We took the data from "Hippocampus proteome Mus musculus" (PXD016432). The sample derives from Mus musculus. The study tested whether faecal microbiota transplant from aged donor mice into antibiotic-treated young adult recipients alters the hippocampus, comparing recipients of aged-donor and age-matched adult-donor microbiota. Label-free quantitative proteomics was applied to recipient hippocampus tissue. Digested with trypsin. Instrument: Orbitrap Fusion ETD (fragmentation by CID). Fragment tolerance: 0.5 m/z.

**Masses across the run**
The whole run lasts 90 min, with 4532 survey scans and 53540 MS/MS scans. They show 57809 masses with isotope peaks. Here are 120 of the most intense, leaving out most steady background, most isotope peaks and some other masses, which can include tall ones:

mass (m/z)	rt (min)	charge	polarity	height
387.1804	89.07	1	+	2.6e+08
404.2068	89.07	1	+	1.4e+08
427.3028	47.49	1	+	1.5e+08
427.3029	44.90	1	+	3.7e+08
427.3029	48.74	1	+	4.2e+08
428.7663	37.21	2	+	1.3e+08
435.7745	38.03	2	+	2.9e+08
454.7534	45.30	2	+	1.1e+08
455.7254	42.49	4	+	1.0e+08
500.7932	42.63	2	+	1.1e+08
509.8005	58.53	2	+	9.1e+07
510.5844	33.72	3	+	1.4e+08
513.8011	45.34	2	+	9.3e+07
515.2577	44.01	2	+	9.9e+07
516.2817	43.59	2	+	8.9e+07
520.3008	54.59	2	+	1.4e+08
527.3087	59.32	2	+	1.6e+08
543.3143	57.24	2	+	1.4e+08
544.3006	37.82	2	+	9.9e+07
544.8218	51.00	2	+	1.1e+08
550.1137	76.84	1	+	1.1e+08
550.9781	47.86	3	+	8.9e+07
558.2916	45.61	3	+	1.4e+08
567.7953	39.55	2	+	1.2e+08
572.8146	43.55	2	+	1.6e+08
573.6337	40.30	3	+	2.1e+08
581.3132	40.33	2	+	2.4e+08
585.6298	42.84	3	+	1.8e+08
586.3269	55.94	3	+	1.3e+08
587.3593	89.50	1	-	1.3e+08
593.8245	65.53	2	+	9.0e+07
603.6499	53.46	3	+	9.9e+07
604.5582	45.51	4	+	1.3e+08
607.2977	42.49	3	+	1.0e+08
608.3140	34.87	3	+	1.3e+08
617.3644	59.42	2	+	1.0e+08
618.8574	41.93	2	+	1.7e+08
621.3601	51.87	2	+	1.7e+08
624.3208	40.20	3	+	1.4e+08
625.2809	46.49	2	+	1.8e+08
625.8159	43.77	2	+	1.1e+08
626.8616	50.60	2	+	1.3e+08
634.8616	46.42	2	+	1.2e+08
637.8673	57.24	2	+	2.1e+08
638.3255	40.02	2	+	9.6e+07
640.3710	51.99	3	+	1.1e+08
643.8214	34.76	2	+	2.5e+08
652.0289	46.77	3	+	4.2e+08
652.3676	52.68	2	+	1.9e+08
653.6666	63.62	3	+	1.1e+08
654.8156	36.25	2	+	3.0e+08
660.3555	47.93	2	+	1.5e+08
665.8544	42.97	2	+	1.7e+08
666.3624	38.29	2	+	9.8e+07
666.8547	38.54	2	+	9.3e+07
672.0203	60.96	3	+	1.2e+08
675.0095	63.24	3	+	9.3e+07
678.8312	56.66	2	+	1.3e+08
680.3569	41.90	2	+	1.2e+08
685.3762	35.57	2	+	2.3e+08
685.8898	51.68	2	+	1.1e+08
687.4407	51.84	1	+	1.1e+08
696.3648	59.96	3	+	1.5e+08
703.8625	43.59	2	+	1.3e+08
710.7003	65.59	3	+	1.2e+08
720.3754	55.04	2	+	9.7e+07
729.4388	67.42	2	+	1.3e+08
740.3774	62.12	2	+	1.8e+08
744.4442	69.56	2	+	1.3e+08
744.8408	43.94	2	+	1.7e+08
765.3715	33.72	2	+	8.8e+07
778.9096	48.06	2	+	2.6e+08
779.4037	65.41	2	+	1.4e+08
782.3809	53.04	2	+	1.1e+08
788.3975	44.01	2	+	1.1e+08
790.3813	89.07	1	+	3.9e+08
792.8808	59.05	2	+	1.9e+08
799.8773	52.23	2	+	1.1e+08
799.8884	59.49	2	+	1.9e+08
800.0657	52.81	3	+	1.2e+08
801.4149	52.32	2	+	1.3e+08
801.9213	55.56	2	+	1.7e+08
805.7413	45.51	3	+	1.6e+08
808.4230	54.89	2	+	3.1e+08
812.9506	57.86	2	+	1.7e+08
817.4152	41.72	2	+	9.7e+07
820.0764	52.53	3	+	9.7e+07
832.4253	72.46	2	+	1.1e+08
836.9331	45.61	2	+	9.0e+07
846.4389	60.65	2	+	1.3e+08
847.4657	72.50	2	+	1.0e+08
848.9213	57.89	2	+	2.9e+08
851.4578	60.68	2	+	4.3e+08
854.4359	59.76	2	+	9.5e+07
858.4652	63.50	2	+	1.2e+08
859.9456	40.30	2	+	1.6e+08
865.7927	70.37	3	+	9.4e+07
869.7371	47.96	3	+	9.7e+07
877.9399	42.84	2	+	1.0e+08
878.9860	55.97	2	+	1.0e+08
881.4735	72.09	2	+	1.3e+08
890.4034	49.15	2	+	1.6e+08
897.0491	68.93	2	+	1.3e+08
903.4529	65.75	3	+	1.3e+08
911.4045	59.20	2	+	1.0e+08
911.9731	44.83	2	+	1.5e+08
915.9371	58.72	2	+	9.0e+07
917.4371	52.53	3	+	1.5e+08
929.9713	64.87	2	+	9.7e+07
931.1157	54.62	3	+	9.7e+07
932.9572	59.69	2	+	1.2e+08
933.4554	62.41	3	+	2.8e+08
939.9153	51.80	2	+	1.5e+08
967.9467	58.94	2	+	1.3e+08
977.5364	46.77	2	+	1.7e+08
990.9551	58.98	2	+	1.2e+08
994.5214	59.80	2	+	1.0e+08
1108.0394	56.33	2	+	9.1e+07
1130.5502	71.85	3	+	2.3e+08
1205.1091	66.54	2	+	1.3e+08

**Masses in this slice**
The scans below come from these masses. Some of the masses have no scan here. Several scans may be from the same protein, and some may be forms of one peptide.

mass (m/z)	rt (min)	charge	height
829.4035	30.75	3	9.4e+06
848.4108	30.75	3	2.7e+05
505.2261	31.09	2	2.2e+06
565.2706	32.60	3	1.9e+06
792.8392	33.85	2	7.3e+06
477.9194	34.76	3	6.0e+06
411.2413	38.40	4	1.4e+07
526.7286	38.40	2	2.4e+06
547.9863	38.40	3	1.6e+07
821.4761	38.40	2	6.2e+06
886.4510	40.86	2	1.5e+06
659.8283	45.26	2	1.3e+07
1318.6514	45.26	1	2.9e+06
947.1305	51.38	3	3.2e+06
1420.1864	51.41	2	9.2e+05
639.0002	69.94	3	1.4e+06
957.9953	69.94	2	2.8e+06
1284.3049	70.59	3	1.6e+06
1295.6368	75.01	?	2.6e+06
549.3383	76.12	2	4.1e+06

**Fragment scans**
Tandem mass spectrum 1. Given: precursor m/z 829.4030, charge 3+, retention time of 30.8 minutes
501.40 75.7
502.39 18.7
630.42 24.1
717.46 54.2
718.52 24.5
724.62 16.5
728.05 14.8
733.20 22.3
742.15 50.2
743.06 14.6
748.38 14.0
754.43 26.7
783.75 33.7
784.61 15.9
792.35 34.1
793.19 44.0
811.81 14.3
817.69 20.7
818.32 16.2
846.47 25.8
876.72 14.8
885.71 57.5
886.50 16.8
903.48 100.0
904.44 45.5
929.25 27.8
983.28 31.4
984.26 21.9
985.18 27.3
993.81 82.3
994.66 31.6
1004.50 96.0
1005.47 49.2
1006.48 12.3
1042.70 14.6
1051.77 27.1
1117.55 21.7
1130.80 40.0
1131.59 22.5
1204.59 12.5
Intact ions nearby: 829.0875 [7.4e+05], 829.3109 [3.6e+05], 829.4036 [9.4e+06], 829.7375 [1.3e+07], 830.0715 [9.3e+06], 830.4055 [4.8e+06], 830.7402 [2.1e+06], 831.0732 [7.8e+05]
Potential peptides:
  IISAHGC(cam)KVDNSSLTGESEPQTR (0.99)
Fragment assignments: 501.40 = y4, 630.42 = y5, 717.46 = y6, 846.47 = y7, 903.48 = y8, 1004.50 = y9, 1117.55 = y10, 1204.59 = y11, 983.28 = y18++, 1051.77 = y19++, 1130.80 = y21++, 754.43 = y21+++, 742.15 = b14++, 792.35 = b15++, 885.71 = b17++, 929.25 = b18++, 993.81 = b19++, 876.72 = b17-H2O++, 502.39 = y4 M+1, 718.52 = y6 M+1, 904.44 = y8 M+1, 1005.47 = y9 M+1

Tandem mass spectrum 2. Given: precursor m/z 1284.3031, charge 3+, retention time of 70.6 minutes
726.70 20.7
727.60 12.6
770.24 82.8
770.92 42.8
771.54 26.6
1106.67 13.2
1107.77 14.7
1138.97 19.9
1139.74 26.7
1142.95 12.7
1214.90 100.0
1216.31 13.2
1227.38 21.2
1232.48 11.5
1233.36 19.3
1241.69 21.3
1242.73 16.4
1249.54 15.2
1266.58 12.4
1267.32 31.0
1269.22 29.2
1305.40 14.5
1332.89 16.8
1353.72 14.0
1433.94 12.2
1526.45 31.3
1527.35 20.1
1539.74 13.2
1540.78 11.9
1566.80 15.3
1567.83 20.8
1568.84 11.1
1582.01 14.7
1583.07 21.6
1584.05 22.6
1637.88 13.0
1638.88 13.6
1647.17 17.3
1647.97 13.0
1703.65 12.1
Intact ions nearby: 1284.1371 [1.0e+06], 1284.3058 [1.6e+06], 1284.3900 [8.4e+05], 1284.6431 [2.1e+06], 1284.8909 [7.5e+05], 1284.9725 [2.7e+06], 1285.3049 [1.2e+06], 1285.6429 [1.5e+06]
Potential peptides:
  C(cam)ATILLQGKEQPLDEEMKEAFQNAYLELGGLGER (0.90)
Fragment assignments: 1106.67 = y10, 1566.80 = y14, 1637.88 = y15, 1305.40 = y23++, 1433.94 = y25++, 1526.45 = y27++, 1647.17 = y29++, 1703.65 = y30++, 1567.83 = b14, 1539.74 = a14, 1107.77 = b19++ or b29+++, 1142.95 = y20++ or b20++, 1568.84 = b14 M+1, 1638.88 = y15 M+1

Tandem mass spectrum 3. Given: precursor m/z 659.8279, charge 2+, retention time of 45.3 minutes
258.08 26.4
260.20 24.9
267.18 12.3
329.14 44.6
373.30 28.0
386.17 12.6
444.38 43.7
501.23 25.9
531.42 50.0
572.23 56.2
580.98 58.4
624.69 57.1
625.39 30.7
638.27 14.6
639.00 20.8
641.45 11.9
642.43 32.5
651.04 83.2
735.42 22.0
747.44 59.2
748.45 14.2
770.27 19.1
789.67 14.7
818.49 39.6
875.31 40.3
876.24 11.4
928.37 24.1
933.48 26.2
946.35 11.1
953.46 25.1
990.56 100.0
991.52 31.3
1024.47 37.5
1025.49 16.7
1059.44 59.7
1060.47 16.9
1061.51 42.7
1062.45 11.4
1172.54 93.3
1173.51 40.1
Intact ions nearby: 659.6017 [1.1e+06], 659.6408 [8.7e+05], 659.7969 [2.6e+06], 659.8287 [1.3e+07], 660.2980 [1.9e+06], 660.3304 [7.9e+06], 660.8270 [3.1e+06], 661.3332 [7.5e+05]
Potential peptides:
  (carb)-DVAGDASESALLK (0.90)
Fragment assignments: 260.20 = y2, 373.30 = y3, 444.38 = y4, 747.44 = y7, 818.49 = y8, 933.48 = y9, 990.56 = y10, 1061.51 = y11, 580.98 = y12++, 258.08 = b2, 329.14 = b3, 386.17 = b4, 501.23 = b5, 572.23 = b6, 875.31 = b9, 946.35 = b10, 1059.44 = b11, 1172.54 = b12, 770.27 = b8-H2O, 928.37 = b10-H2O, 531.42 = y5 or y11++, 651.04 = parent-H2O++, 748.45 = y7 M+1, 876.24 = b9 M+1, 991.52 = y10 M+1, 1060.47 = b11 M+1, 1062.45 = y11 M+1, 1173.51 = b12 M+1

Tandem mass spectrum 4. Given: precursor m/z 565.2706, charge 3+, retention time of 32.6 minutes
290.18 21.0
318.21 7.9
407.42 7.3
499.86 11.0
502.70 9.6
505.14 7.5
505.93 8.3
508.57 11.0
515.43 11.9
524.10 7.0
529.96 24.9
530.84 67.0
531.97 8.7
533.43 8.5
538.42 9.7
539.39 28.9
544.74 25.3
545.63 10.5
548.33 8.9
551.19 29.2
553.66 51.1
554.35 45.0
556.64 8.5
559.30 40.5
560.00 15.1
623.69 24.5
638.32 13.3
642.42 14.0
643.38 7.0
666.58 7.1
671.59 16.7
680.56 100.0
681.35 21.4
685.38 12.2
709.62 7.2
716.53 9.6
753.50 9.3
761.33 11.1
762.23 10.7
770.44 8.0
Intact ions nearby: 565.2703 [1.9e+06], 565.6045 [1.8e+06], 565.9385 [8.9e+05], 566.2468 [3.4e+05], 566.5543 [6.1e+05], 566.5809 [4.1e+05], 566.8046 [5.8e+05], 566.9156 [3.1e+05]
Potential peptides:
  K(carb)YNTDC(cam)VQGLTHSK (0.25)
  (carb)-KYNTDC(cam)VQGLTHSK (0.10)
  something else (0.65)
The peaks do not settle the modification site.
Fragment assignments (top candidate): 642.42 = y6, 770.44 = y7, 515.43 = y9++, 623.69 = y11++, 680.56 = y12++, 508.57 = y13+++, 318.21 = b2-NH3, 559.30 = parent-H2O+++, 643.38 = y6 M+1

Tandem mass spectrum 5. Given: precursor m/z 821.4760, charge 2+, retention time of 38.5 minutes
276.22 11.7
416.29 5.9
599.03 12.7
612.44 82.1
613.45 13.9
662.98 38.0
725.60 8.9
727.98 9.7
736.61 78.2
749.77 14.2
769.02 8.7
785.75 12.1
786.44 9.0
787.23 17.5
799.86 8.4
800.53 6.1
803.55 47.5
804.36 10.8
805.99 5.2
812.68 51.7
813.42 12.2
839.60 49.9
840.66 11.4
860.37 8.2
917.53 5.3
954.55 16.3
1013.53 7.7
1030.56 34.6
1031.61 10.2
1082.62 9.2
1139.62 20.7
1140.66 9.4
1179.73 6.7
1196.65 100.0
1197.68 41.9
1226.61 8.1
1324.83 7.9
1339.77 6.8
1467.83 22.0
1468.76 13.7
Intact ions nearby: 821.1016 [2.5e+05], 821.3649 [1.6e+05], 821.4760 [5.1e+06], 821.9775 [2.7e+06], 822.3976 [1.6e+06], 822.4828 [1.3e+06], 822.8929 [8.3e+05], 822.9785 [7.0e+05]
Potential peptides:
  AVFKGGQDNIPVLKR (0.99)
Fragment assignments: 416.29 = y3, 612.44 = y5, 725.60 = y6, 839.60 = y7, 954.55 = y8, 1082.62 = y9, 1139.62 = y10, 1196.65 = y11, 599.03 = y11++, 1324.83 = y12, 662.98 = y12++, 736.61 = y13++, 803.55 = b8, 917.53 = b9, 1030.56 = b10, 1226.61 = b12, 1339.77 = b13, 1467.83 = b14, 1179.73 = y11-NH3, 1013.53 = b10-NH3, 786.44 = b8-NH3 or y14++, 812.68 = parent-H2O++, 613.45 = y5 M+1, 804.36 = b8 M+1, 840.66 = y7 M+1, 1031.61 = b10 M+1, 1140.66 = y10 M+1, 1197.68 = y11 M+1, 1468.76 = b14 M+1

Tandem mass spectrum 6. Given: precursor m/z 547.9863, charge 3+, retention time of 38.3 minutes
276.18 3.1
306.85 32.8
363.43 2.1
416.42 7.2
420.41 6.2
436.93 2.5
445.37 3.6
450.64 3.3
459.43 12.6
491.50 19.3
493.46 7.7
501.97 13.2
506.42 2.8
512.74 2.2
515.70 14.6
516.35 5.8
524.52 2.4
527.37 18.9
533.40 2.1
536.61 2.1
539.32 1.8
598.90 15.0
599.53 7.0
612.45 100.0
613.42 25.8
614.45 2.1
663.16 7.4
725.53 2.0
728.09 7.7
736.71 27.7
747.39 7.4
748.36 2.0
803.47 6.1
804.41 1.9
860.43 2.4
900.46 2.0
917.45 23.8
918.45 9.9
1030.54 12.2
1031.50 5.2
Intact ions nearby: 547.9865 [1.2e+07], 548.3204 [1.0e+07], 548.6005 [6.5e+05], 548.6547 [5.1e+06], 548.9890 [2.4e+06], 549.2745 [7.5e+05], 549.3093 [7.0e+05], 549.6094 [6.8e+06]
Same neutral mass as scan 5, at another charge and at about the same time. Recurring here: that scan's b9, b10, y3, y5, y6, y11++, y12++ and y13++.
Potential peptides:
  AVFKGGQDNIPVLKR (0.99)
Fragment assignments: 416.42 = y3, 612.45 = y5, 306.85 = y5++, 725.53 = y6, 363.43 = y6++, 420.41 = y7++, 598.90 = y11++, 663.16 = y12++, 736.71 = y13++, 491.50 = y13+++, 803.47 = b8, 917.45 = b9, 459.43 = b9++, 1030.54 = b10, 515.70 = b10++, 900.46 = b9-NH3, 613.42 = y5 M+1, 804.41 = b8 M+1, 918.45 = b9 M+1, 1031.50 = b10 M+1

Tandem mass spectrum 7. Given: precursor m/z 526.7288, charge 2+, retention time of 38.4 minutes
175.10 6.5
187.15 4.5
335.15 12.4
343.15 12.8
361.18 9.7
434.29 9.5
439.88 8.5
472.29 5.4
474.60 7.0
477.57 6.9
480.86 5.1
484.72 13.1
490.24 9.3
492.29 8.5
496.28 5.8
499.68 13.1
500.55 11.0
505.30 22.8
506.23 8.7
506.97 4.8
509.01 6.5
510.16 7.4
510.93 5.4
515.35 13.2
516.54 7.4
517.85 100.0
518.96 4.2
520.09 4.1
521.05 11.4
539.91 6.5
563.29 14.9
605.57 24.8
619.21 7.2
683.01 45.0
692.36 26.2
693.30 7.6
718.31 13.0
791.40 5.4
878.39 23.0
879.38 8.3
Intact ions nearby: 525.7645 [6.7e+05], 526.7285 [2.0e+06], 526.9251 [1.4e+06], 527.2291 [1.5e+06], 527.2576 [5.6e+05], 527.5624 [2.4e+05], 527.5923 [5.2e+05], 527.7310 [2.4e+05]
Potential peptides:
  (carb)-MSVEEVC(cam)R (0.85)
  something else (0.15)
Fragment assignments: 335.15 = y2, 434.29 = y3, 563.29 = y4, 692.36 = y5, 791.40 = y6, 439.88 = y7++, 361.18 = b3, 490.24 = b4, 619.21 = b5, 718.31 = b6, 343.15 = b3-H2O, 472.29 = b4-H2O, 878.39 = y7 or b7, 517.85 = parent-H2O++, 693.30 = y5 M+1

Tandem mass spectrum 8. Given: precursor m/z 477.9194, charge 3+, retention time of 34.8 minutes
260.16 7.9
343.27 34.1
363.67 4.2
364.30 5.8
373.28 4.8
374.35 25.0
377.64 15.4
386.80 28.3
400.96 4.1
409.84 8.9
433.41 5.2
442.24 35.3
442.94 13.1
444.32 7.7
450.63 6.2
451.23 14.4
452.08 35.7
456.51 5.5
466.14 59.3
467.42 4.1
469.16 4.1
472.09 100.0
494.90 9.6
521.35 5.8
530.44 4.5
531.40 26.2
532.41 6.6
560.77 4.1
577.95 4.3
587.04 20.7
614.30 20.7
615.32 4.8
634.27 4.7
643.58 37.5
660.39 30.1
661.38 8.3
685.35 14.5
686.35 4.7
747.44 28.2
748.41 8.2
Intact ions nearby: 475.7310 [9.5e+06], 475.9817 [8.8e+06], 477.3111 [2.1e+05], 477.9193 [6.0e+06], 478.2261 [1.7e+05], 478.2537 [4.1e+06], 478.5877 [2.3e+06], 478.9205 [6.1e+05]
Compared with scan 3, the neutral mass is about 113.10 Da heavier. Recurring here: scan 3's y2, y3, y4 and y7. Shifted by that mass: that scan's b3 to 442.24 (b4 here), b5 to 614.30 (b6 here), b6 to 685.35 (b7 here).
Potential peptides:
  RDVAGDASESALLK (0.99)
Fragment assignments: 260.16 = y2, 373.28 = y3, 444.32 = y4, 531.40 = y5, 660.39 = y6, 747.44 = y7, 374.35 = y7++, 409.84 = y8++, 467.42 = y9++, 442.24 = b4, 614.30 = b6, 685.35 = b7, 386.80 = b8++, 451.23 = b9++, 494.90 = b10++, 530.44 = b11++, 587.04 = b12++, 643.58 = b13++, 377.64 = b8-H2O++, 343.27 = b7++ or a3, 472.09 = parent-H2O+++, 532.41 = y5 M+1, 615.32 = b6 M+1, 661.38 = y6 M+1, 686.35 = b7 M+1, 748.41 = y7 M+1

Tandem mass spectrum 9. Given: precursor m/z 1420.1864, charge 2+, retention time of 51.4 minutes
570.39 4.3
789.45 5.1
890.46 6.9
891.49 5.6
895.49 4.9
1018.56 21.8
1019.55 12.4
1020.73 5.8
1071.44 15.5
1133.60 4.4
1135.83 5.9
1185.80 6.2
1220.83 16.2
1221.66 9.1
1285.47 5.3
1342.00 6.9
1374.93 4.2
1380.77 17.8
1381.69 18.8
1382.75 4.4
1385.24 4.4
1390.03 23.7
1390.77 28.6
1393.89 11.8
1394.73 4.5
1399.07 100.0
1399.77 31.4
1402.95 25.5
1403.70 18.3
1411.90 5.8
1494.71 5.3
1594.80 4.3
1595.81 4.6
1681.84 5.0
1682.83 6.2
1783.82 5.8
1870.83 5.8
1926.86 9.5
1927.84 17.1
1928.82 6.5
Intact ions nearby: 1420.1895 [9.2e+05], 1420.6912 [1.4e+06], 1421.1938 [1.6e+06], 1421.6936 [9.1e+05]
Potential peptides:
  (carb)-NLEAVETLGSTSTIC(cam)SDKTGTLTQNR (0.85)
  something else (0.15)
Fragment assignments: 789.45 = y7, 890.46 = y8, 1018.56 = y9, 1133.60 = y10, 1380.77 = y12, 1594.80 = y14, 1681.84 = y15, 1926.86 = y18, 1071.44 = y20++, 1135.83 = y21++, 1285.47 = y24++, 1342.00 = y25++, 570.39 = b5, 895.49 = b8-H2O, 1220.83 = y23++ or y11, 1019.55 = y9 M+1, 1381.69 = y12 M+1, 1595.81 = y14 M+1, 1682.83 = y15 M+1

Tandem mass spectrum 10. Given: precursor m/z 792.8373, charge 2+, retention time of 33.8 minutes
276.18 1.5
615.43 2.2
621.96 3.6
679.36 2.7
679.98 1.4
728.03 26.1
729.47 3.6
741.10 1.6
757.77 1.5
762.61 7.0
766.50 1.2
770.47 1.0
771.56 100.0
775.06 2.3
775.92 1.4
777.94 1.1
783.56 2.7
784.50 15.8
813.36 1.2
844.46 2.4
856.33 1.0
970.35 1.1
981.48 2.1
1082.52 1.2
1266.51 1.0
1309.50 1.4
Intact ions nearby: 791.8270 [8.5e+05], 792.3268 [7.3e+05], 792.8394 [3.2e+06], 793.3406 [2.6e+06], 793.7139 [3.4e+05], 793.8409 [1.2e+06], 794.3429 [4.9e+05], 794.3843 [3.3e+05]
Potential peptides:
  (carb)-SPDC(cam)THDNPLETR (0.85)
  something else (0.15)
Fragment assignments: 276.18 = y2, 615.43 = y5, 729.47 = y6, 844.46 = y7, 981.48 = y8, 621.96 = y10++, 679.36 = y11++, 728.03 = y12++, 856.33 = b7, 970.35 = b8, 1309.50 = b11

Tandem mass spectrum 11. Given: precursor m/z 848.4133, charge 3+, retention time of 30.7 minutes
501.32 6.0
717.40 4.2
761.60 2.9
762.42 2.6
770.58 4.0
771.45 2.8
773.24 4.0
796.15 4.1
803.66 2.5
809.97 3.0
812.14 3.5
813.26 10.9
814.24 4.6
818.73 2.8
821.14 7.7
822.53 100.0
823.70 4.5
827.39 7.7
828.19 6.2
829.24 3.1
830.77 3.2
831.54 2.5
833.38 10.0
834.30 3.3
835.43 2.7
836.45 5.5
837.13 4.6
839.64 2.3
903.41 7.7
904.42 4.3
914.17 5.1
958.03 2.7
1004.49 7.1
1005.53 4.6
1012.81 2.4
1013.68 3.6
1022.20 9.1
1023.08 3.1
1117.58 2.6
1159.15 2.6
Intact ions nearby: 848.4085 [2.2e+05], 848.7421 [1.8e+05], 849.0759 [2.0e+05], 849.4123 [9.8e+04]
Potential peptides:
  (cam)-IISAHGC(cam)KVDNSSLTGESEPQTR (0.20)
  IISAH(cam)GC(cam)KVDNSSLTGESEPQTR (0.15)
  something else (0.65)
The peaks do not settle the modification site.
Fragment assignments (top candidate): 501.32 = y4, 717.40 = y6, 903.41 = y8, 1004.49 = y9, 1117.58 = y10, 770.58 = b14++, 1022.20 = b19++, 904.42 = y8 M+1

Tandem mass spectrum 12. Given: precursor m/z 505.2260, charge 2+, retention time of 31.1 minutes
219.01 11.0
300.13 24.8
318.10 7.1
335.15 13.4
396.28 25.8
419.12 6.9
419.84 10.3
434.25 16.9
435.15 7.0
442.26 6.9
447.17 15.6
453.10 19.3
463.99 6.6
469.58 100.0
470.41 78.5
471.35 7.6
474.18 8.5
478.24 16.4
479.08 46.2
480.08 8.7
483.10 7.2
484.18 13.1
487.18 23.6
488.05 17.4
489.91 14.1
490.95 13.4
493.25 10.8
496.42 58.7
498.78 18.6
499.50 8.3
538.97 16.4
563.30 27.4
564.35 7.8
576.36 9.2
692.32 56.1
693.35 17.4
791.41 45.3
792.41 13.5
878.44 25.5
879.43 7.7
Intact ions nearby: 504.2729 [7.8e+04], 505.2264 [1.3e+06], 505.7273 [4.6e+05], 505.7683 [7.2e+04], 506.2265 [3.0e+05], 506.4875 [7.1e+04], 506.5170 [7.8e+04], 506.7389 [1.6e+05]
Against scan 7, the neutral mass is about 43.01 Da lighter. Shared peaks include scan 7's y2, y3, y4, y5 and y6. Shifted by that mass: that scan's b4 to 447.17, b5 to 576.36.
Potential peptides:
  MSVEEVC(cam)R (0.99)
Fragment assignments: 335.15 = y2, 434.25 = y3, 563.30 = y4, 692.32 = y5, 791.41 = y6, 396.28 = y6++, 878.44 = y7, 219.01 = b2, 447.17 = b4, 576.36 = b5, 300.13 = b3-H2O, 419.12 = a4, 496.42 = parent-H2O++, 564.35 = y4 M+1, 693.35 = y5 M+1, 792.41 = y6 M+1, 879.43 = y7 M+1

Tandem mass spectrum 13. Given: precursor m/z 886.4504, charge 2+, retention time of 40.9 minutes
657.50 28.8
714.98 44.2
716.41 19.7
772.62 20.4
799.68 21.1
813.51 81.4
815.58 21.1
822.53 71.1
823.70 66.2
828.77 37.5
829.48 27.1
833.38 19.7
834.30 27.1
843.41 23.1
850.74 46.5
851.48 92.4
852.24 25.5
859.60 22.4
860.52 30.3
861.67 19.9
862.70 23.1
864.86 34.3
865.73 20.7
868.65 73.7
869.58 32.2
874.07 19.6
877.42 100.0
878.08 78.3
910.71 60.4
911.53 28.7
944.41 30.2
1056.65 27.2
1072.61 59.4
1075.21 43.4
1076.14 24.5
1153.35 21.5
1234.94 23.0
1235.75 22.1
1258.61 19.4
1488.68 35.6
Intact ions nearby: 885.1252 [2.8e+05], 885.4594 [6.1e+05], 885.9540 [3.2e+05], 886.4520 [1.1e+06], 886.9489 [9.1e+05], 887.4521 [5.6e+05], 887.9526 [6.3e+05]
Potential peptides:
  DLDDLKKEVAMTEHK (0.99)
Fragment assignments: 716.41 = y6, 815.58 = y7, 944.41 = y8, 1072.61 = y9, 657.50 = y11++, 714.98 = y12++, 772.62 = y13++, 1056.65 = b9, 1258.61 = b11, 1488.68 = b13, 813.51 = b14++, 877.42 = parent-H2O++

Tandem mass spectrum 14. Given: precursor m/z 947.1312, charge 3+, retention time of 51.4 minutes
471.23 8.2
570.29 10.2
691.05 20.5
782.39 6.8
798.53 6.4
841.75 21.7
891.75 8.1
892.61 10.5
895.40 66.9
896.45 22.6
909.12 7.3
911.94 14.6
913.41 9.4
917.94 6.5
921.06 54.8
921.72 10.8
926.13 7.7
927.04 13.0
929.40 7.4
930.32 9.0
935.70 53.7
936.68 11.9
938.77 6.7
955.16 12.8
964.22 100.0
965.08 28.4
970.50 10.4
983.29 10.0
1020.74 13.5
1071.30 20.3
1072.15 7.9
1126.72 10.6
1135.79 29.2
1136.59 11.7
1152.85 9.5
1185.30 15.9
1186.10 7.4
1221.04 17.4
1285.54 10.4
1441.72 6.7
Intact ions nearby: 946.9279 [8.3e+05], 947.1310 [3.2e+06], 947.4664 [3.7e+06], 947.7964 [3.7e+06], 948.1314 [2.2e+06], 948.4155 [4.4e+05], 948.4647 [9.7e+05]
Potential peptides:
  (carb)-NLEAVETLGSTSTIC(cam)SDKTGTLTQNR (0.40)
  something else (0.60)
Fragment assignments: 691.05 = y12++, 841.75 = y15++, 891.75 = y16++, 935.70 = y17++, 964.22 = y18++, 1020.74 = y19++, 1071.30 = y20++, 1135.79 = y21++, 1185.30 = y22++, 1221.04 = y23++, 1285.54 = y24++, 471.23 = b4, 570.29 = b5, 913.41 = b8, 970.50 = b9, 955.16 = y18-H2O++, 1126.72 = y21-H2O++, 782.39 = b7-H2O, 1441.72 = b14-H2O, 1152.85 = b22-H2O++

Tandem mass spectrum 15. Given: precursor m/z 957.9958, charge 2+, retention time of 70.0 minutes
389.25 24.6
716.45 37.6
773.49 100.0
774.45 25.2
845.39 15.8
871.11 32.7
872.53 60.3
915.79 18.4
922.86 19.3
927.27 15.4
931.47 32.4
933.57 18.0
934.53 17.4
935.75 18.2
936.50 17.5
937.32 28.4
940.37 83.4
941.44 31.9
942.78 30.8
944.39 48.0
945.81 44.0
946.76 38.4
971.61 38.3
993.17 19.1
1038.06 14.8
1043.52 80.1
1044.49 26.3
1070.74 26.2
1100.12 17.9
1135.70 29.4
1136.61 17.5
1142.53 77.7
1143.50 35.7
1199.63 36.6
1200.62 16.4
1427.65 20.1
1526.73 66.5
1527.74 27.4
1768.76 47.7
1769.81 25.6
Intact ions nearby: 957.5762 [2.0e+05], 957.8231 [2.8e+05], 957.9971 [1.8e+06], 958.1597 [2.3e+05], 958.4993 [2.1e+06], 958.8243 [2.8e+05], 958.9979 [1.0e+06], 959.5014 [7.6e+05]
Potential peptides:
  (carb)-MQVNAEEVVVGDLVEIK (0.90)
Fragment assignments: 389.25 = y3, 716.45 = y6, 773.49 = y7, 872.53 = y8, 971.61 = y9, 1070.74 = y10, 871.11 = y16++, 845.39 = b7, 944.39 = b8, 1043.52 = b9, 1142.53 = b10, 1427.65 = b13, 1526.73 = b14, 1199.63 = y11 or b11, 774.45 = y7 M+1, 1044.49 = b9 M+1, 1143.50 = b10 M+1, 1527.74 = b14 M+1

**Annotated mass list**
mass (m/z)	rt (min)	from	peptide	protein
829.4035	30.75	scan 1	IISAHGC(cam)KVDNSSLTGESEPQTR	Atp1a3
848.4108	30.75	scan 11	(cam)-IISAHGC(cam)KVDNSSLTGESEPQTR (only a guess)	Atp1a3, if the peptide is right
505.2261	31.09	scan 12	MSVEEVC(cam)R	Atp1a3
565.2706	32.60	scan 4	K(carb)YNTDC(cam)VQGLTHSK (only a guess)	Atp1a3, if the peptide is right
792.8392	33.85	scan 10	(carb)-SPDC(cam)THDNPLETR	Atp1a3
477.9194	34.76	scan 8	RDVAGDASESALLK	Atp1a3
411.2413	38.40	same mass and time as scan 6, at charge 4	AVFKGGQDNIPVLKR	Atp1a3
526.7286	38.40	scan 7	(carb)-MSVEEVC(cam)R	Atp1a3
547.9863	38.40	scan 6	AVFKGGQDNIPVLKR	Atp1a3
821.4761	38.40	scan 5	AVFKGGQDNIPVLKR	Atp1a3
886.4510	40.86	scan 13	DLDDLKKEVAMTEHK	Atp1a3
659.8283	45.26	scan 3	(carb)-DVAGDASESALLK	Atp1a3
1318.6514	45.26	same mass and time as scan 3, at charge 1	(carb)-DVAGDASESALLK	Atp1a3
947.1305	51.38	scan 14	(carb)-NLEAVETLGSTSTIC(cam)SDKTGTLTQNR (only a guess)	Atp1a3 (or a close relative), if the peptide is right
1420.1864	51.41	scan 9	(carb)-NLEAVETLGSTSTIC(cam)SDKTGTLTQNR	Atp1a3 (or a close relative)
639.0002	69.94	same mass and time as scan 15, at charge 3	(carb)-MQVNAEEVVVGDLVEIK	Atp1a3
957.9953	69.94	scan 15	(carb)-MQVNAEEVVVGDLVEIK	Atp1a3
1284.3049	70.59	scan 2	C(cam)ATILLQGKEQPLDEEMKEAFQNAYLELGGLGER	Atp1a3
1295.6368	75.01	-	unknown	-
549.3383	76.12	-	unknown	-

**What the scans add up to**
- Scans 1, 2, 3, 5, 6, 7, 8, 9, 10, 12, 13 and 15: 10 peptides of Sodium/potassium-transporting ATPase subunit alpha-3 (Atp1a3, Q6PIC6). These scans cover residues 21-43, 168-184, 195-230, 350-375, 421-448 and 508-541 of its 1013 residues. 1 of the peptides could also come from a close relative. Scans 4, 11 and 14 may belong here too.